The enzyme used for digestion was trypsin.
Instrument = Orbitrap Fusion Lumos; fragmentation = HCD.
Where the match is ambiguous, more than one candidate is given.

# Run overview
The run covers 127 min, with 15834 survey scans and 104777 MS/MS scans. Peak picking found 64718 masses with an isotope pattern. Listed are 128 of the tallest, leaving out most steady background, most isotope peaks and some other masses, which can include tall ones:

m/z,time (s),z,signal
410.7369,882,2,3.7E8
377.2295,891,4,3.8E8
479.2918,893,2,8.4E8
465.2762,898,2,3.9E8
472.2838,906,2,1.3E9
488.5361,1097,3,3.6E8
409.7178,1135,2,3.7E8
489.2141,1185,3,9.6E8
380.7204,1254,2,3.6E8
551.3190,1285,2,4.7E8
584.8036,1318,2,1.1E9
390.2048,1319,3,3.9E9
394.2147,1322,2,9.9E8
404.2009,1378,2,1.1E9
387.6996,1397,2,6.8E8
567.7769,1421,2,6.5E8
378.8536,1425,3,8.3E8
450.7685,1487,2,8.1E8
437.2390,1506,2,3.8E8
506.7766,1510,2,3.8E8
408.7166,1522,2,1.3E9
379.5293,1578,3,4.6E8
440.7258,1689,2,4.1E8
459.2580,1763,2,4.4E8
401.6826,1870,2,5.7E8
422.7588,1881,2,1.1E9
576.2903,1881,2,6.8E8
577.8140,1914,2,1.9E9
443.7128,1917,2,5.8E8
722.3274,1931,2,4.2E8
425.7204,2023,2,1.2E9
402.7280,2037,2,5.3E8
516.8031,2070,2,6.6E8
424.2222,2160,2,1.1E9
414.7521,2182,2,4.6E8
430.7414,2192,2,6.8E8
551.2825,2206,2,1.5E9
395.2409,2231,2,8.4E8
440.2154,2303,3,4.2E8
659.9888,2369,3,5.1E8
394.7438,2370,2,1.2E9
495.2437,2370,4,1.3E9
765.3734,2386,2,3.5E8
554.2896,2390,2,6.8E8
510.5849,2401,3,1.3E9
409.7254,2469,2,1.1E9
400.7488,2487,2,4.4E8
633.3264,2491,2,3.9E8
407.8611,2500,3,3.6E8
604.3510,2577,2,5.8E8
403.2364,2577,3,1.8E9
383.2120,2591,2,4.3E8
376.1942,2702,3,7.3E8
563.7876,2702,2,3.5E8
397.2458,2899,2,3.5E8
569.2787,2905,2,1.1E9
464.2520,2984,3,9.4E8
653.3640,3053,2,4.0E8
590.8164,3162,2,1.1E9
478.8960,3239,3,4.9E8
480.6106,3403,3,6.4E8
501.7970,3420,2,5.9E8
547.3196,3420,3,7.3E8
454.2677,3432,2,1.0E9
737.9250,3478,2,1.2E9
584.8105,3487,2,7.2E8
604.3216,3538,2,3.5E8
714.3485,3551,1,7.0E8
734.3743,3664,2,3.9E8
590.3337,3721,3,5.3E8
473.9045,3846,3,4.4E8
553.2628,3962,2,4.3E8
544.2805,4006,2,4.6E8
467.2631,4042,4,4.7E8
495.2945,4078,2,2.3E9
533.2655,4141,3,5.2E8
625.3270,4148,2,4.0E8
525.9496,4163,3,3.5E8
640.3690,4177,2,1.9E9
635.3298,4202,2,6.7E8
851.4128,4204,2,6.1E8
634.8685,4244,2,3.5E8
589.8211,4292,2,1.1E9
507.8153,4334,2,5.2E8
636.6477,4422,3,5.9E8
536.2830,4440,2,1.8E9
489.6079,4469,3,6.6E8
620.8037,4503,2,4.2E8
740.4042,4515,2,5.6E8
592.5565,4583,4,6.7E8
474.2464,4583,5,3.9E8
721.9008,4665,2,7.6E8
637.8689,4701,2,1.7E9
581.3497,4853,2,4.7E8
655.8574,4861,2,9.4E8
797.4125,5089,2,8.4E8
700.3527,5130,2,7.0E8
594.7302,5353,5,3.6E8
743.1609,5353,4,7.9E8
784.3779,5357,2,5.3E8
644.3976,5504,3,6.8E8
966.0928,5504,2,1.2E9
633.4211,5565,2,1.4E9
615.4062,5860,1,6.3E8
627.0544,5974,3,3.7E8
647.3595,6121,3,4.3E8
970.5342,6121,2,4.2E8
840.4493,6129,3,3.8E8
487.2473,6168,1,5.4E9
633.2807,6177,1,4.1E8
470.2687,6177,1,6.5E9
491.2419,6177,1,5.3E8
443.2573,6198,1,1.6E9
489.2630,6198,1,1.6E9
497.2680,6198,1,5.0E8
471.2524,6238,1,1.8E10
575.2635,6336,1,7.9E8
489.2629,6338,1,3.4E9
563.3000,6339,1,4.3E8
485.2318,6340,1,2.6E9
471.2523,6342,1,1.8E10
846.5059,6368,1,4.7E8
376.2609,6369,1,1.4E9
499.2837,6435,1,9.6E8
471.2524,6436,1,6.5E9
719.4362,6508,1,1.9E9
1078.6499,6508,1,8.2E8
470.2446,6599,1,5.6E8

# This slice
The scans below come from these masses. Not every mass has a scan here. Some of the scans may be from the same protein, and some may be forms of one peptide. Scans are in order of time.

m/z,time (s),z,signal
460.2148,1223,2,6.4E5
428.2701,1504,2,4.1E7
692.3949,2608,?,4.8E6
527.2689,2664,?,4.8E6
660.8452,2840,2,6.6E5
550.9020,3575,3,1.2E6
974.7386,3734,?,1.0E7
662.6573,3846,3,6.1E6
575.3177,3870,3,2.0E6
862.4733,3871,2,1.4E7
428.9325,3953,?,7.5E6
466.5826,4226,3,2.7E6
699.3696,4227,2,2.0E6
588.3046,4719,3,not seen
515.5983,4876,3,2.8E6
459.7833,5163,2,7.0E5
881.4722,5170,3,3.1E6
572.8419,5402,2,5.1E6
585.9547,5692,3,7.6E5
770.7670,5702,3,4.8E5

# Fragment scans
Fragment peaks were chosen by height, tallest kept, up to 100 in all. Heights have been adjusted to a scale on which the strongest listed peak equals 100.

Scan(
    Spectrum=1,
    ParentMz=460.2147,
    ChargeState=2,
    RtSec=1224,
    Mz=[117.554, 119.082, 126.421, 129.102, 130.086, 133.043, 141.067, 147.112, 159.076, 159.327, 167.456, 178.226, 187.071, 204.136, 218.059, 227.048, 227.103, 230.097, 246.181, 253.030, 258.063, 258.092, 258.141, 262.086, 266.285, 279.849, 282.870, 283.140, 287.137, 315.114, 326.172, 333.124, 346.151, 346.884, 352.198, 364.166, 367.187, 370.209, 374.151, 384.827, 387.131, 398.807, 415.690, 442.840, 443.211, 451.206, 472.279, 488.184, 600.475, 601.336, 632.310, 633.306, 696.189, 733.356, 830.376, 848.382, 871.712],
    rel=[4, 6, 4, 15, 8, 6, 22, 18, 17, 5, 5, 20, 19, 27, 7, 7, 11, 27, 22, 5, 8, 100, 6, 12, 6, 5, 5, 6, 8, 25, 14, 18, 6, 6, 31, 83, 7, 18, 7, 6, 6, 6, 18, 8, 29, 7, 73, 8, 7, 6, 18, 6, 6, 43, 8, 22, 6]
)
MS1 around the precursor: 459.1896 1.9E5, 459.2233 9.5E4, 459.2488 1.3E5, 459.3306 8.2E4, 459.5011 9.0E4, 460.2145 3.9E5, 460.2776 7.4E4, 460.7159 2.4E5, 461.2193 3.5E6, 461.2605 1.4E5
Peaks accounted for:
147.112,y1 +K
246.181,y2 +V
472.279,y4 +PE
632.310,y5 +C[+57.0215]
733.356,y6 +T
367.187,y6^2+
848.382,y7 +D
187.071,b2 +AD
129.102,y1-H2O
130.086,y1-NH3
830.376,y7-H2O
415.690,y7-H2O^2+
159.076,a2
451.206,precursor-H2O^2+
326.172,int PEV
387.131,int C[+57.0215]PE
488.184,int TC[+57.0215]PE
133.043,imm. C(cam)
What it could be:
1) ADTC[+57.0215]PEVK (confidence 0.99)

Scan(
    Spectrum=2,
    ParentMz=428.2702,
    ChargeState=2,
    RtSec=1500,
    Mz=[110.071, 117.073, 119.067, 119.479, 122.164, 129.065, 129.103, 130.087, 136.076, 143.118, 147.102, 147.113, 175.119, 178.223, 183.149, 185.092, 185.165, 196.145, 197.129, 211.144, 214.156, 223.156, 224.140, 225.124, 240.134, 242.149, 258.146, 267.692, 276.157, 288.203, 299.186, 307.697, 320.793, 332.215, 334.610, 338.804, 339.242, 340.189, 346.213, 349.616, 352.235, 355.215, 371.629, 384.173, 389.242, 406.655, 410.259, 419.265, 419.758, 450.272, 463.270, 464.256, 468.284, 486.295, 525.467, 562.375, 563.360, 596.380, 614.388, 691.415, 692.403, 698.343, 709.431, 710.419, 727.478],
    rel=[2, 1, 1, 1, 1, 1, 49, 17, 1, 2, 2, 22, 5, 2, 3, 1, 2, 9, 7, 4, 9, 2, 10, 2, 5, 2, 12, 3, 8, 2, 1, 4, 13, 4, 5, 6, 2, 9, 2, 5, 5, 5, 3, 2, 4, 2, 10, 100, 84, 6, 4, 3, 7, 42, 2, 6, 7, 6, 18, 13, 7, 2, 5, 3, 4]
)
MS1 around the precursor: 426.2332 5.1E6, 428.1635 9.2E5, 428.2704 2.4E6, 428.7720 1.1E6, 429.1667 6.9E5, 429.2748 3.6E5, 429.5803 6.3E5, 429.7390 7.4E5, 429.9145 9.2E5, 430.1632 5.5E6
Peaks accounted for:
147.113,y1 +K
276.157,y2 +E
389.242,y3 +L
486.295,y4 +P
614.388,y5 +K
307.697,y5^2+
727.478,y6 +L
242.149,b2 +QL
709.431,b6
355.215,b6^2+
129.103,y1-H2O
130.087,y1-NH3
258.146,y2-H2O
468.284,y4-H2O
596.380,y5-H2O
299.186,y5-NH3^2+
224.140,b2-H2O
225.124,b2-NH3
352.235,b3-H2O
450.272,b4-NH3
562.375,b5-H2O
563.360,b5-NH3
691.415,b6-H2O
692.403,b6-NH3
346.213,b6-H2O^2+
214.156,a2
419.265,precursor-H2O^2+
419.758,precursor-NH3^2+
183.149,int PL-CO
211.144,int PL
339.242,int LKP
340.189,int PLE
What it could be:
1) QLKPLEK (confidence 0.99)

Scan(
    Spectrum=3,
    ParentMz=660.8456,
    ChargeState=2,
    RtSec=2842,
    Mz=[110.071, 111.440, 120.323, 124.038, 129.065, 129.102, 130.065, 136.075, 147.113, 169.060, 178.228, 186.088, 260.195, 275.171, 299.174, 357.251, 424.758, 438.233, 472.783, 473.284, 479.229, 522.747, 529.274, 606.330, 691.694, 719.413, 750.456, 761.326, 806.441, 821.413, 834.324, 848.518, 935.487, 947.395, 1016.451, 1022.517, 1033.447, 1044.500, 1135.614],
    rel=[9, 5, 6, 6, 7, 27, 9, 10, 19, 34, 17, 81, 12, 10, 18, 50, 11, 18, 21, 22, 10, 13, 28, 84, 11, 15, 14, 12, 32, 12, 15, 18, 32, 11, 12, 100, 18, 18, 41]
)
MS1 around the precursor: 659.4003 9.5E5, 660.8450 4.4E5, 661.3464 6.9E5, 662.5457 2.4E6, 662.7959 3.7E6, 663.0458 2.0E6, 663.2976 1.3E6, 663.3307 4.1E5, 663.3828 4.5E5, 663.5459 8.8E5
Peaks accounted for:
147.113,y1 +K
275.171,y2 +Q
438.233,y3 +Y
606.330,y5 +PA
719.413,y6 +L
806.441,y7 +S
935.487,y8 +E
1022.517,y9 +S
1135.614,y10 +L
186.088,b2 +GQ
299.174,b3 +L
129.102,y1-H2O
169.060,b2-NH3
136.075,imm. Y
What it could be:
1) GQLSESLPAYQK (confidence 0.99)

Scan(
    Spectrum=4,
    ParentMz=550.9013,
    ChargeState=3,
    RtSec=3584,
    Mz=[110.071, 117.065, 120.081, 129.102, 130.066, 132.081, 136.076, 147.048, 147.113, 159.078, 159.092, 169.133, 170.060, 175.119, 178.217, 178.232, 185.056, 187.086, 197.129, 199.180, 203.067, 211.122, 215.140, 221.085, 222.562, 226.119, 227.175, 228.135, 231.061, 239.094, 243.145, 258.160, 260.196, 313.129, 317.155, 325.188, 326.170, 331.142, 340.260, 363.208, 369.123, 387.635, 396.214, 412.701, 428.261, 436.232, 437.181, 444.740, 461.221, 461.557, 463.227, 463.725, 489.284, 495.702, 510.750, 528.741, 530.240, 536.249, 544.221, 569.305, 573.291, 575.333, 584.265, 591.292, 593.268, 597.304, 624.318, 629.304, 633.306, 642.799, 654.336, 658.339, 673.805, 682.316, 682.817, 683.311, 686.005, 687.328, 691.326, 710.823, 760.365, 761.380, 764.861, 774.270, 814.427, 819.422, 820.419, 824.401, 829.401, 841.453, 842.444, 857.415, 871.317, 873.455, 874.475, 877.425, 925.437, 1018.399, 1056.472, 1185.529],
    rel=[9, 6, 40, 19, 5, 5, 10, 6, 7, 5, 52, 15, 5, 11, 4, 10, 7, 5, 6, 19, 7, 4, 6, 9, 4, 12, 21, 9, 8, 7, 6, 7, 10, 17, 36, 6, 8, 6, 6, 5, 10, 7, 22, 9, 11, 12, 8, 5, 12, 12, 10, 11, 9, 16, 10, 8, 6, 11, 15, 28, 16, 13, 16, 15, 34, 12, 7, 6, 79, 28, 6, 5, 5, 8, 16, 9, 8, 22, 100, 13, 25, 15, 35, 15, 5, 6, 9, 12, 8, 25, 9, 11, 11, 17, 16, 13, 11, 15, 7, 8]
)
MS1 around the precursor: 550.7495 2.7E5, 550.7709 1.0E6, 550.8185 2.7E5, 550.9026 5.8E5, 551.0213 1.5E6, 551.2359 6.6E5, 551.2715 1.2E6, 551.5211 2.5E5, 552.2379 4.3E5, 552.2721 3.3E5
Peaks accounted for:
175.119,y1 +R
437.181,y3 +M[+15.9949]D
536.249,y4 +V
633.306,y5 +P
317.155,y5^2+
877.425,y7 +PF
682.316,y11^2+
710.823,y12^2+ +G
231.061,b2 +DD
774.270,b7
387.635,b7^2+
871.317,b8 +P
1018.399,b9 +F
569.305,y5-CH4SO
673.805,y11-NH3^2+
203.067,a2
110.071,imm. H
120.081,imm. F
What it could be:
1) DDGSFHDPFPVM[+15.9949]DR (confidence 0.99)
Apparently also in the isolation window: GSWVNKFPVEMTHNHNFR, 4+, precursor 550.77. Ions: b3 331.142, y3 436.232, y4 573.291, y5 687.328, y7 925.437, y9 1185.529

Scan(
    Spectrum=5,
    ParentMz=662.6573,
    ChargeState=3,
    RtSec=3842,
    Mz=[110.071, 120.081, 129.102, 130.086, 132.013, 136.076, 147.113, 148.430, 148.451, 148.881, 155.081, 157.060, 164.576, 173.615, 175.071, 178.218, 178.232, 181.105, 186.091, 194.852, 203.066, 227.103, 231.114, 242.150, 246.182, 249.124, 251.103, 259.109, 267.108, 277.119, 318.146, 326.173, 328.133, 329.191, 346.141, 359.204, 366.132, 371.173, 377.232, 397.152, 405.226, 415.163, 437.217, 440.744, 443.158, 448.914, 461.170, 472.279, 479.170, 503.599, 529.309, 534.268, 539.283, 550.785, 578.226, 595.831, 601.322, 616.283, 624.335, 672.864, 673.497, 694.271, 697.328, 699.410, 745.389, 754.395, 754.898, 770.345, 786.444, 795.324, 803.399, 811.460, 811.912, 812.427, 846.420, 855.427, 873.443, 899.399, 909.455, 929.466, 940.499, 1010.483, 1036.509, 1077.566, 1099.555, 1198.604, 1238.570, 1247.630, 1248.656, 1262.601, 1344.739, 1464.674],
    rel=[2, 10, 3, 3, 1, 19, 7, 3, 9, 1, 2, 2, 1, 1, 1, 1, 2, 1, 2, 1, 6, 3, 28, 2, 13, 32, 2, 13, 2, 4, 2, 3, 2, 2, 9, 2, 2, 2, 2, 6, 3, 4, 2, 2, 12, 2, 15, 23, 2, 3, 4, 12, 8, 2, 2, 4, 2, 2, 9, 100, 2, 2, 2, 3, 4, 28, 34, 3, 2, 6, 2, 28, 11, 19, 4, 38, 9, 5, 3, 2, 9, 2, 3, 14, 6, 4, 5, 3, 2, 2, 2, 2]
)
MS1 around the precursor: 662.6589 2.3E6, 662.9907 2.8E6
Peaks accounted for:
147.113,y1 +K
246.182,y2 +V
472.279,y4 +PE
601.322,y5 +E
811.460,y7 +PL
940.499,y8 +E
1077.566,y9 +H
539.283,y9^2+
595.831,y10^2+ +I
624.335,y11^2+ +G
1344.739,y12 +P
672.864,y12^2+
754.395,y13^2+ +Y
811.912,y14^2+ +D
855.427,y15^2+ +S
277.119,b2 +EF
479.170,b4 +SD
129.102,y1-H2O
130.086,y1-NH3
745.389,y13-H2O^2+
803.399,y14-NH3^2+
846.420,y15-H2O^2+
259.109,b2-H2O
346.141,b3-H2O
461.170,b4-H2O
249.124,a2
155.081,int PG
175.071,int SD-CO
203.066,int SD
227.103,int EP
267.108,int HE
318.146,int YPG
326.173,int PEV
366.132,int SDY
405.226,int PGIH
437.217,int GIHE
534.268,int PGIHE
110.071,imm. H
120.081,imm. F
136.076,imm. Y
754.898,y13^2+ isotope
What it could be:
1) EFSDYPGIHEPLEPEVK (confidence 0.99)

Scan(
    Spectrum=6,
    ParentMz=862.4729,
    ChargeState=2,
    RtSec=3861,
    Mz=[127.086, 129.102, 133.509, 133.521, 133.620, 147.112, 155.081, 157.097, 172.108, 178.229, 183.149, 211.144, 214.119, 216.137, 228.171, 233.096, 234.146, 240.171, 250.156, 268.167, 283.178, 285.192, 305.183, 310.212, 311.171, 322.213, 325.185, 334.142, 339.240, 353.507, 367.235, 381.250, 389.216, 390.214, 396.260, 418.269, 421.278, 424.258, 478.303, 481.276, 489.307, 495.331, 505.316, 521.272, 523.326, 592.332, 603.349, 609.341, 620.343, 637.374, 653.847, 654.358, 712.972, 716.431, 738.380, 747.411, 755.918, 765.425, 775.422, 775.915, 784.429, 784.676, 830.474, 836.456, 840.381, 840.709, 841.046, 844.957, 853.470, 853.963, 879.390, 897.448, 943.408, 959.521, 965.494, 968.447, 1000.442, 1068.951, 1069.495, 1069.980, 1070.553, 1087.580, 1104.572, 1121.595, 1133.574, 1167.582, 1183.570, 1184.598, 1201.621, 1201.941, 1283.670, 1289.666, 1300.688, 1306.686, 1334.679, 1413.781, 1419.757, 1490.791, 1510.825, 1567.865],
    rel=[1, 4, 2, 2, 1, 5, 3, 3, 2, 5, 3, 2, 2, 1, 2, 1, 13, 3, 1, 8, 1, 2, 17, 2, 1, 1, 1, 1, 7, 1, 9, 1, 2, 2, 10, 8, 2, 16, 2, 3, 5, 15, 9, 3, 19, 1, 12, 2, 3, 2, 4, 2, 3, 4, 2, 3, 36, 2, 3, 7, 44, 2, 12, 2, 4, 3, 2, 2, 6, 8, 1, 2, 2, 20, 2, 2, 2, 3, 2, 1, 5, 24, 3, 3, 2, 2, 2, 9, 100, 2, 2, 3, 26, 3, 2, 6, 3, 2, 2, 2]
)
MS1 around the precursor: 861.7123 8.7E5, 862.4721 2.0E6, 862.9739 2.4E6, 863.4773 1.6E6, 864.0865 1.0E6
Peaks accounted for:
147.112,y1 +K
234.146,y2 +S
305.183,y3 +A
418.269,y4 +L
489.307,y5 +A
603.349,y6 +N
716.431,y7 +I
830.474,y8 +N
959.521,y9 +E
1087.580,y10 +Q
1201.621,y11 +N
1300.688,y12 +V
1413.781,y13 +L
1510.825,y14 +P
755.918,y14^2+
1567.865,y15 +G
784.429,y15^2+
157.097,b2 +GV
214.119,b3 +G
311.171,b4 +P
424.258,b5 +L
523.326,b6 +V
637.374,b7 +N
765.425,b8 +Q
1121.595,b11 +ENI
1306.686,b13 +NA
1419.757,b14 +L
1490.791,b15 +A
216.137,y2-H2O
1070.553,y10-NH3
1184.598,y11-NH3
1283.670,y12-NH3
775.422,y15-H2O^2+
775.915,y15-NH3^2+
505.316,b6-H2O
620.343,b7-NH3
747.411,b8-H2O
1104.572,b11-NH3
1289.666,b13-NH3
129.102,a2
283.178,a4
396.260,a5
495.331,a6
853.470,precursor-H2O^2+
853.963,precursor-NH3^2+
127.086,int GP-CO
155.081,int GP
183.149,int PL-CO
211.144,int PL
268.167,int GPL
310.212,int PLV
367.235,int VGPL
What it could be:
1) GVGPLVNQENINALASK (confidence 0.99)

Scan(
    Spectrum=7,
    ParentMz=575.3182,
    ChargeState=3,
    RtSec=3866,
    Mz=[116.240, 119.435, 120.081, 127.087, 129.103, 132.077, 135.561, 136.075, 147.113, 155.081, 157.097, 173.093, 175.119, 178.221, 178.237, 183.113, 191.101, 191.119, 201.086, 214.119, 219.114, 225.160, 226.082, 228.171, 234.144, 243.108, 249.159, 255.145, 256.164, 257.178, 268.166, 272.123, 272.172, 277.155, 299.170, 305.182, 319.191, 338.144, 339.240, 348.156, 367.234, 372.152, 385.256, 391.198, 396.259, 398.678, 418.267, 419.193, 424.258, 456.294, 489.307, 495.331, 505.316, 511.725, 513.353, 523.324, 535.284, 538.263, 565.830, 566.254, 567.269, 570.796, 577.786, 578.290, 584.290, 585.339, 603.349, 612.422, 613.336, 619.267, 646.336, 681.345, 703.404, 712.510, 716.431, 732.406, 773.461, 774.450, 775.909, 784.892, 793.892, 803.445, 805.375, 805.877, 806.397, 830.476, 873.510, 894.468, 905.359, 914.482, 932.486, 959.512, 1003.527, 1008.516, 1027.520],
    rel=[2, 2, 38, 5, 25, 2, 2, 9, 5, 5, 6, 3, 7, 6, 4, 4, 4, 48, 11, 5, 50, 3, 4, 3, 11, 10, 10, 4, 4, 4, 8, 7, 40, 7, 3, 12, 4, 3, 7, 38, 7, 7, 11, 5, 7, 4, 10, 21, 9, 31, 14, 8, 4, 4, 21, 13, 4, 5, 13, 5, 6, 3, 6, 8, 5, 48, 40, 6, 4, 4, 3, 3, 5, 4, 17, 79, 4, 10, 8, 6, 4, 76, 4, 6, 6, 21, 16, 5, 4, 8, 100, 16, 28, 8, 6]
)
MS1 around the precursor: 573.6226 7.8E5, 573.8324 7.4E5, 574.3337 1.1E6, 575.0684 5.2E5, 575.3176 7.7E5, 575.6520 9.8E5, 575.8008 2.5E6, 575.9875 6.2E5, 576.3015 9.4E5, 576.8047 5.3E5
The same neutral mass as scan 6, at another charge and at about the same time. The peaks in common include scan 6's y2, y3, y4, y5, y6, y7, y8 and y9.
Peaks accounted for:
147.113,y1 +K
234.144,y2 +S
305.182,y3 +A
418.267,y4 +L
489.307,y5 +A
603.349,y6 +N
716.431,y7 +I
830.476,y8 +N
959.512,y9 +E
157.097,b2 +GV
214.119,b3 +G
424.258,b5 +PL
523.324,b6 +V
894.468,b9 +NQE
1008.516,b10 +N
585.339,y6-H2O
535.284,y10-H2O^2+
775.909,y15-NH3^2+
505.316,b6-H2O
129.103,a2
396.259,a5
495.331,a6
256.164,int ALA
268.166,int GPL
299.170,int INA
367.234,int VGPL
372.152,int NQE
What it could be:
1) GVGPLVNQENINALASK (confidence 0.99)

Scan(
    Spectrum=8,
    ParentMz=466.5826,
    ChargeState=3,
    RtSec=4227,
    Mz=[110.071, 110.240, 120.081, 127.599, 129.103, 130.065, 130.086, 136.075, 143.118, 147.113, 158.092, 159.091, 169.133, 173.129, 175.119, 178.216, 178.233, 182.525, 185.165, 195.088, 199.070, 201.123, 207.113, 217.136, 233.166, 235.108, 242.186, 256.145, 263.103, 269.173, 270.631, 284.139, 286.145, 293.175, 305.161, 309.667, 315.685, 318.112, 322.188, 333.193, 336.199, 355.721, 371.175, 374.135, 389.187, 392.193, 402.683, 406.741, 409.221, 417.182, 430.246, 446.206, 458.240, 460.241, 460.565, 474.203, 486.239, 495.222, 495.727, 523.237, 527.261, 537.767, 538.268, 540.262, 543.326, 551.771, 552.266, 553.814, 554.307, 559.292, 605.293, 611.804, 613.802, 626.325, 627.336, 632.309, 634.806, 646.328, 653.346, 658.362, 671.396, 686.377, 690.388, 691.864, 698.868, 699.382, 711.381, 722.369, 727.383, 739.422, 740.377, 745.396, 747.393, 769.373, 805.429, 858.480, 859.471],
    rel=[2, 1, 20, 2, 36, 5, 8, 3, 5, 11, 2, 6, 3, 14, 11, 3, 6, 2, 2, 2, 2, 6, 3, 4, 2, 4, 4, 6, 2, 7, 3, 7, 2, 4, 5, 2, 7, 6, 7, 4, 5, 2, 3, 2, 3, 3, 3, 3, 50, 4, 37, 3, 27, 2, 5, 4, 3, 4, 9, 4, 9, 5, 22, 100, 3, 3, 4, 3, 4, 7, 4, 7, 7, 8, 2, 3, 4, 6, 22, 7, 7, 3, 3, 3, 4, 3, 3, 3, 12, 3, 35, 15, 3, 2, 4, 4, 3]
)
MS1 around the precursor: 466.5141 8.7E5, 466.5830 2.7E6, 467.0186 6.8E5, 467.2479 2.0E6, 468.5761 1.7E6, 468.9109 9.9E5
Peaks accounted for:
175.119,y1 +R
322.188,y2 +F
409.221,y3 +S
540.262,y4 +M
270.631,y4^2+
653.346,y5 +I
740.377,y6 +S
242.186,b2 +LK
559.292,b5 +EGM
658.362,b6 +V
745.396,b7 +S
858.480,b8 +I
158.092,y1-NH3
305.161,y2-NH3
392.193,y3-NH3
523.237,y4-NH3
722.369,y6-H2O
727.383,b7-H2O
173.129,int SI-CO
201.123,int SI
207.113,int SF-CO
235.108,int SF
318.112,int EGM
417.182,int EGMV
446.206,int KEGM
120.081,imm. F
What it could be:
1) LKEGMVSIMSFR (confidence 0.98)

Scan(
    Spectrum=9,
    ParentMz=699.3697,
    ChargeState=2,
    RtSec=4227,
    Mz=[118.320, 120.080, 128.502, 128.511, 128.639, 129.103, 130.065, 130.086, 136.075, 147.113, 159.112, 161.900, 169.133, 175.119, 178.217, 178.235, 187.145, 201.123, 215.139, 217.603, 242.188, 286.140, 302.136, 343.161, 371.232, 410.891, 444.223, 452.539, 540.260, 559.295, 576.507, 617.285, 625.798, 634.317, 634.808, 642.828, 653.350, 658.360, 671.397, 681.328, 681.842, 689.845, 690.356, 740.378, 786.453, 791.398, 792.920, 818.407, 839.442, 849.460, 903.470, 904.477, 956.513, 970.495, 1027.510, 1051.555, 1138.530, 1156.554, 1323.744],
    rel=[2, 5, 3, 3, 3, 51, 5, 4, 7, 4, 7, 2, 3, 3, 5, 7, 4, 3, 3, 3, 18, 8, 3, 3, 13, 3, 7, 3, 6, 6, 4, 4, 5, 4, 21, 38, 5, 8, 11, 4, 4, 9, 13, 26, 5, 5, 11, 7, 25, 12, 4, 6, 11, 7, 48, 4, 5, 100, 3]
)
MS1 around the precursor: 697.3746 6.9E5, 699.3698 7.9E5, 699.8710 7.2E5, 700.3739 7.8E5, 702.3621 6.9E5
The same neutral mass as scan 8, at another charge and at about the same time. Recurring here: that scan's b2, b5, b6, y1, y4, y5 and y6.
Peaks accounted for:
175.119,y1 +R
540.260,y4 +MSF
653.350,y5 +I
740.378,y6 +S
839.442,y7 +V
970.495,y8 +M
1027.510,y9 +G
1156.554,y10 +E
642.828,y11^2+ +K
242.188,b2 +LK
371.232,b3 +E
559.295,b5 +GM
658.360,b6 +V
1138.530,y10-H2O
634.317,y11-NH3^2+
690.356,precursor-H2O^2+
201.123,int SI
120.080,imm. F
What it could be:
1) LKEGMVSIMSFR (confidence 0.99)

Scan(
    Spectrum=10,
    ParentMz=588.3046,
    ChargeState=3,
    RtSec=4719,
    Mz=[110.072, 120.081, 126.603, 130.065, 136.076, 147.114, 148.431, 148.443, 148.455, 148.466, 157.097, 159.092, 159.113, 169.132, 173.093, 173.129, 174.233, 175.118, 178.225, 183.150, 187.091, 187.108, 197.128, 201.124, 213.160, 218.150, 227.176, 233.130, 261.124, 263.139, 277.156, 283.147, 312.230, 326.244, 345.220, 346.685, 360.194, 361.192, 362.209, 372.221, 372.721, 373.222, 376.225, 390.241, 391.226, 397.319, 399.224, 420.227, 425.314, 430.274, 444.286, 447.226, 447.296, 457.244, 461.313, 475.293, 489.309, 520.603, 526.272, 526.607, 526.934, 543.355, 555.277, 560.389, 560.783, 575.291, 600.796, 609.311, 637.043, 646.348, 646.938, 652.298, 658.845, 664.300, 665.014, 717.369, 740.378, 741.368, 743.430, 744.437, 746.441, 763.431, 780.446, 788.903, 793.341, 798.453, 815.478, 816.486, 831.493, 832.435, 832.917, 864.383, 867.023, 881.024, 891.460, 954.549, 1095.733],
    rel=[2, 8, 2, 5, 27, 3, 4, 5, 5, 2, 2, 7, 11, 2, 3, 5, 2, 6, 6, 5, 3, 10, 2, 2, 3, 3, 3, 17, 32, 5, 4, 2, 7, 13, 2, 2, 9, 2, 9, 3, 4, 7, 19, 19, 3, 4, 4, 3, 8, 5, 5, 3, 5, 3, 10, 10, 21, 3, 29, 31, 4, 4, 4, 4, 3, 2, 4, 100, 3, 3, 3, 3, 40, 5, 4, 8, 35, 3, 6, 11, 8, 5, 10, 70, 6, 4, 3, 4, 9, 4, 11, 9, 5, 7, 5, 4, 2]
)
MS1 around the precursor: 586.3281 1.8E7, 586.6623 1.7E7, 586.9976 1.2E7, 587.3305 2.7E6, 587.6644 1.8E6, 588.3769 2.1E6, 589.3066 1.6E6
Peaks accounted for:
175.118,y1 +R
560.783,y8^2+
609.311,y9^2+ +P
658.845,y10^2+ +V
740.378,y11^2+ +Y
788.903,y12^2+ +P
526.272,y12^3+
187.108,b2 +VS
447.226,b4 +PY
600.796,y9-NH3^2+
159.113,a2
360.194,int PYV
457.244,int PYVP
136.076,imm. Y
159.092,imm. W
526.607,y12^3+ isotope
What it could be:
1) VSPYVPWIEETMRR (confidence 0.99)

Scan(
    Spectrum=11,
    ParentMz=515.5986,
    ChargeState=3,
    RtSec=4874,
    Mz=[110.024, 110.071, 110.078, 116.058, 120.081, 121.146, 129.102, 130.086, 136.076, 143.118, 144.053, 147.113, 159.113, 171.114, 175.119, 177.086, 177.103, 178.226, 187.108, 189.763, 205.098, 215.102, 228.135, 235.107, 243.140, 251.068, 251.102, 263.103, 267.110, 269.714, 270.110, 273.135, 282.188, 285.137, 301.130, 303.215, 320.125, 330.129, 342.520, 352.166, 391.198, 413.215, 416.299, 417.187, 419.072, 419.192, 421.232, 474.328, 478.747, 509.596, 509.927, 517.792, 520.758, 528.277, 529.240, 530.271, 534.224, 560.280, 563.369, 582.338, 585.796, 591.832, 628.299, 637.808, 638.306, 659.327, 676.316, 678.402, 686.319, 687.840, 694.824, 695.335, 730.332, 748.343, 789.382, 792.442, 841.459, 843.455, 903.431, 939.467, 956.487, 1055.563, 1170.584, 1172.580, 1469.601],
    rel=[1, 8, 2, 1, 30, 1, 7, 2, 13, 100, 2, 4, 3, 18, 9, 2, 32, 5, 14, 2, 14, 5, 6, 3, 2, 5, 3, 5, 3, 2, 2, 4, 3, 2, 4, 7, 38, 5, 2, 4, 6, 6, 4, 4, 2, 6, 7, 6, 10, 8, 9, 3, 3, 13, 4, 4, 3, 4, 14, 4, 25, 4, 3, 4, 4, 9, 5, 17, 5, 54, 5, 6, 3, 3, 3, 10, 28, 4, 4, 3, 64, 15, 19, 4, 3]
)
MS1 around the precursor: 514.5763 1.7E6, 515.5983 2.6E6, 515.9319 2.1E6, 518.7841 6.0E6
Peaks accounted for:
175.119,y1 +R
303.215,y2 +K
416.299,y3 +L
563.369,y4 +F
282.188,y4^2+
678.402,y5 +D
841.459,y6 +Y
421.232,y6^2+
956.487,y7 +D
478.747,y7^2+
1055.563,y8 +V
528.277,y8^2+
1170.584,y9 +D
585.796,y9^2+
659.327,y10^2+ +F
687.840,y11^2+ +G
171.114,b2 +GI
228.135,b3 +G
939.467,y7-NH3
686.319,b7-H2O
143.118,a2
509.596,precursor-H2O^3+
509.927,precursor-NH3^3+
177.103,int GF-CO
187.108,int DV-CO
205.098,int GF
215.102,int DV
235.107,int FD-CO
263.103,int FD
320.125,int GFD
330.129,int DVD
419.192,int GFDV
120.081,imm. F
136.076,imm. Y
What it could be:
1) GIGFDVDYDFLKR (confidence 0.99)

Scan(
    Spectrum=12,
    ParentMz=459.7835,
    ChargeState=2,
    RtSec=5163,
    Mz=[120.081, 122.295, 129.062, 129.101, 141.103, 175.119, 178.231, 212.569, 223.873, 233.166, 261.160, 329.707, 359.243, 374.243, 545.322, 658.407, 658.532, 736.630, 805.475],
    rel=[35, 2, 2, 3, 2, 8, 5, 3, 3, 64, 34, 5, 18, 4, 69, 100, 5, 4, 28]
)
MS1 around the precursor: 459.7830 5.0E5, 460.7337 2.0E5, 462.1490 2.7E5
Peaks accounted for:
175.119,y1 +R
359.243,y3 +AL
545.322,y4 +W
658.407,y5 +I
329.707,y5^2+
805.475,y6 +F
261.160,b2 +LF
374.243,b3 +I
233.166,a2
120.081,imm. F
What it could be:
1) LFIWALR (confidence 0.98)

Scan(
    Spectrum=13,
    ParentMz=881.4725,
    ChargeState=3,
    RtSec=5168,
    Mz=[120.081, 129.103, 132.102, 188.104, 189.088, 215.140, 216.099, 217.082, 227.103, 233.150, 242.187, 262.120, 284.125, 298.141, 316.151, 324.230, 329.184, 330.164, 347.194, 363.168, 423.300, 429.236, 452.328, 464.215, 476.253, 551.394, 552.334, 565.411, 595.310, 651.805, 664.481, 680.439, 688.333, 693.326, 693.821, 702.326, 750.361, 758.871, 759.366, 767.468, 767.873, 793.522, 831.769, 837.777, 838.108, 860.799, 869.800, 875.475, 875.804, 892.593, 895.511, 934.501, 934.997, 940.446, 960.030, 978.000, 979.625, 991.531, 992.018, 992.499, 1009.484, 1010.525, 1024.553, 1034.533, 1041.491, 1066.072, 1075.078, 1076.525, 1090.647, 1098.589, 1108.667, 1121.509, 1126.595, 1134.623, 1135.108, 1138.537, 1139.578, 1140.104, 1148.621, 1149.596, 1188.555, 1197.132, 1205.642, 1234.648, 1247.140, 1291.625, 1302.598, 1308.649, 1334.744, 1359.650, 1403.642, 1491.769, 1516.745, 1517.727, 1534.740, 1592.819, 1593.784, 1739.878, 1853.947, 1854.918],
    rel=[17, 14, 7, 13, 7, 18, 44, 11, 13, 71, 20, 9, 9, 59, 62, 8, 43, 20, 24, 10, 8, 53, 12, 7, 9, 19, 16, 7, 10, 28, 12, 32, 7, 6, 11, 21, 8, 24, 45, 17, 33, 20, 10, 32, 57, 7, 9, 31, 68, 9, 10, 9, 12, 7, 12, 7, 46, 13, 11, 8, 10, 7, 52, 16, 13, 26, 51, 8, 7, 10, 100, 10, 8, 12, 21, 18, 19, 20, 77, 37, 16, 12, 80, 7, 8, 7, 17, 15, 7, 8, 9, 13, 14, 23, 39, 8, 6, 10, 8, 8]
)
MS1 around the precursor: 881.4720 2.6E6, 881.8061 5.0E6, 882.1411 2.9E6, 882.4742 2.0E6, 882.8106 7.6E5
Peaks accounted for:
132.102,y1 +L
233.150,y2 +T
347.194,y3 +N
595.310,y5 +TF
1138.537,y9
1308.649,y11 +GI
1534.740,y13 +PE
767.873,y13^2+
217.082,b2 +DT
316.151,b3 +V
429.236,b4 +I
767.468,b7 +KPL
979.625,b9 +LV
1108.667,b10 +E
895.511,b16^2+
960.030,b17^2+ +E
1024.553,b18^2+ +E
1075.078,b19^2+ +T
1148.621,b20^2+ +F
1205.642,b21^2+ +N
215.140,y2-H2O
329.184,y3-H2O
330.164,y3-NH3
476.253,y4-H2O
1121.509,y9-NH3
1291.625,y11-NH3
1516.745,y13-H2O
1517.727,y13-NH3
758.871,y13-H2O^2+
759.366,y13-NH3^2+
1034.533,y18-H2O^2+
1098.589,y19-H2O^2+
298.141,b3-H2O
1090.647,b10-H2O
1066.072,b19-H2O^2+
1140.104,b20-NH3^2+
189.088,a2
875.475,precursor-H2O^3+
875.804,precursor-NH3^3+
188.104,int NT-CO
216.099,int NT
227.103,int EP
242.187,int IK
262.120,int FN
284.125,int PEG
324.230,int PLL
363.168,int TFN
423.300,int PLLV
452.328,int IKPL
464.215,int TFNT
120.081,imm. F
What it could be:
1) DTVIKPLLVEPEGIEREETFNTL (confidence 0.99)

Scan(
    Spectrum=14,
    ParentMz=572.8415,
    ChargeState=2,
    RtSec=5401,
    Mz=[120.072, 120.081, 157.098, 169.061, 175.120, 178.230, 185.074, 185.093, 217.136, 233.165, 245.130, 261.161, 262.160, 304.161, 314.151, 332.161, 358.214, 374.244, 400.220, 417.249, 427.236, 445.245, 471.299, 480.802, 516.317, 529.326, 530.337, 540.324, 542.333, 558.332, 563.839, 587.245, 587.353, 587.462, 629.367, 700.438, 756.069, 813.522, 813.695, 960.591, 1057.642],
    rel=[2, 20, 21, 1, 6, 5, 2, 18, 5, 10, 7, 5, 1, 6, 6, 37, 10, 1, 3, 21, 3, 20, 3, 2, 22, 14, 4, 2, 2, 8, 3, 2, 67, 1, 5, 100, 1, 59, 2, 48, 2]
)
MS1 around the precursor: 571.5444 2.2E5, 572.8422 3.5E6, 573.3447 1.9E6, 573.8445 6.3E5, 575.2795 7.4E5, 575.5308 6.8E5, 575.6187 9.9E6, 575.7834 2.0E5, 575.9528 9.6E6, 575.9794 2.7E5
Peaks accounted for:
175.120,y1 +R
304.161,y2 +E
417.249,y3 +L
516.317,y4 +V
587.353,y5 +A
700.438,y6 +L
813.522,y7 +L
960.591,y8 +F
480.802,y8^2+
1057.642,y9 +P
529.326,y9^2+
185.093,b2 +SP
332.161,b3 +F
445.245,b4 +L
558.332,b5 +L
629.367,b6 +A
400.220,y3-NH3
314.151,b3-H2O
427.236,b4-H2O
540.324,b5-H2O
157.098,a2
530.337,a5
563.839,precursor-H2O^2+
217.136,int PF-CO
233.165,int FL-CO
245.130,int PF
261.161,int FL
358.214,int PFL
374.244,int FLL
471.299,int PFLL
542.333,int PFLLA
120.081,imm. F
What it could be:
1) SPFLLAVLER (confidence 0.99)

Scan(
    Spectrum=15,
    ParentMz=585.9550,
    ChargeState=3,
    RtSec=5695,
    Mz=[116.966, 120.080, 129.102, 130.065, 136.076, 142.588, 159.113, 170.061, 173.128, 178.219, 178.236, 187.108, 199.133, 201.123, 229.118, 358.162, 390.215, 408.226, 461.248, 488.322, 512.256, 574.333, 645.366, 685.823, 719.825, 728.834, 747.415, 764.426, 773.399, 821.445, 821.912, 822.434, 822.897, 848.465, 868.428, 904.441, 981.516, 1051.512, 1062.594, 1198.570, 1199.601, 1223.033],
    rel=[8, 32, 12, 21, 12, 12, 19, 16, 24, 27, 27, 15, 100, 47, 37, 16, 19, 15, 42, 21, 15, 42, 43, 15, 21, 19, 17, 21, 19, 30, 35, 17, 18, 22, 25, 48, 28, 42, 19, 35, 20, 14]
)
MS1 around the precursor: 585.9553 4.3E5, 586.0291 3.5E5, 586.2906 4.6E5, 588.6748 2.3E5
Peaks accounted for:
408.226,y3 +NFK
773.399,y6 +DLH
904.441,y7 +M
1051.512,y8 +F
1198.570,y9 +F
728.834,y11^2+ +EE
201.123,b2 +LS
129.102,y1-H2O
390.215,y3-H2O
719.825,y11-H2O^2+
173.128,a2
358.162,int VEE
120.080,imm. F
What it could be:
1) LSVEEFFMDLHNFK (confidence 0.99)

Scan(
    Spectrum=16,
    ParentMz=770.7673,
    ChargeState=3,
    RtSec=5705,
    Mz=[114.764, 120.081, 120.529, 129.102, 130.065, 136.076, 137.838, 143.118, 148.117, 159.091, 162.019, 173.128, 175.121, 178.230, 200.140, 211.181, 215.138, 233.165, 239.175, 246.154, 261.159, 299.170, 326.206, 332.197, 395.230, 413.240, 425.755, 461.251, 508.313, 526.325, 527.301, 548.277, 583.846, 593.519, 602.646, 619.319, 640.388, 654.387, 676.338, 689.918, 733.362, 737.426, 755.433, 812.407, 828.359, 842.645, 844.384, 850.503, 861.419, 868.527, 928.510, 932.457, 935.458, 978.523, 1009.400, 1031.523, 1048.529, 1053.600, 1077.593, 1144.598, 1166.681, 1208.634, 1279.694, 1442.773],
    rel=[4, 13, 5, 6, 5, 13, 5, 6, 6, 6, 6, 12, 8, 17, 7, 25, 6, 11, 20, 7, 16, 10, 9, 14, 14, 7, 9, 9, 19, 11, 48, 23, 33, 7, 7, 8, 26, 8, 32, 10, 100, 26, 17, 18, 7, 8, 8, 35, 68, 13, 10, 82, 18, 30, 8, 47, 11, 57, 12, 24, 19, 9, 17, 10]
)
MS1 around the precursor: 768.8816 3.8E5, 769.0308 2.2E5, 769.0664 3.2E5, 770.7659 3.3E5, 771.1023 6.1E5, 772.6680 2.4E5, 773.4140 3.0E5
Peaks accounted for:
175.121,y1 +R
246.154,y2 +A
461.251,y4 +SQ
548.277,y5 +S
619.319,y6 +A
676.338,y7 +G
733.362,y8 +G
861.419,y9 +Q
932.457,y10 +A
1031.523,y11 +V
1144.598,y12 +L
1442.773,y15 +QGL
239.175,b2 +[+26.0157]-VL
326.206,b3 +S
413.240,b4 +S
526.325,b5 +L
654.387,b6 +Q
755.433,b7 +T
868.527,b8 +I
1053.600,b10 +QG
1166.681,b11 +L
844.384,y9-NH3
395.230,b4-H2O
508.313,b5-H2O
737.426,b7-H2O
850.503,b8-H2O
211.181,a2
215.138,int TI
299.170,int IQG
What it could be:
1) [+26.0157]-VLSSLQTIQGLLVAQGGASSQAR (confidence 0.60)

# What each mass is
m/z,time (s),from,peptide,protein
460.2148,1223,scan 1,ADTC[+57.0215]PEVK,-
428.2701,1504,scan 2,QLKPLEK,-
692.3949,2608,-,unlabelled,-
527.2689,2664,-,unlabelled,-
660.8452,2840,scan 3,GQLSESLPAYQK,-
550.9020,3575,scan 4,DDGSFHDPFPVM[+15.9949]DR,-
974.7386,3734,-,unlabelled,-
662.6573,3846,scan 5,EFSDYPGIHEPLEPEVK,Cpn1
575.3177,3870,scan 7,GVGPLVNQENINALASK,-
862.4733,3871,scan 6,GVGPLVNQENINALASK,-
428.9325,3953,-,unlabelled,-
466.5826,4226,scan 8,LKEGMVSIMSFR,-
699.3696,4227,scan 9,LKEGMVSIMSFR,-
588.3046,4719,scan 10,VSPYVPWIEETMRR,-
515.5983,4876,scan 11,GIGFDVDYDFLKR,-
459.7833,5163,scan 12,LFIWALR,-
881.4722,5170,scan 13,DTVIKPLLVEPEGIEREETFNTL,-
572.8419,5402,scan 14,SPFLLAVLER,-
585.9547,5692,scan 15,LSVEEFFMDLHNFK,-
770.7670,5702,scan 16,[+26.0157]-VLSSLQTIQGLLVAQGGASSQAR (uncertain),-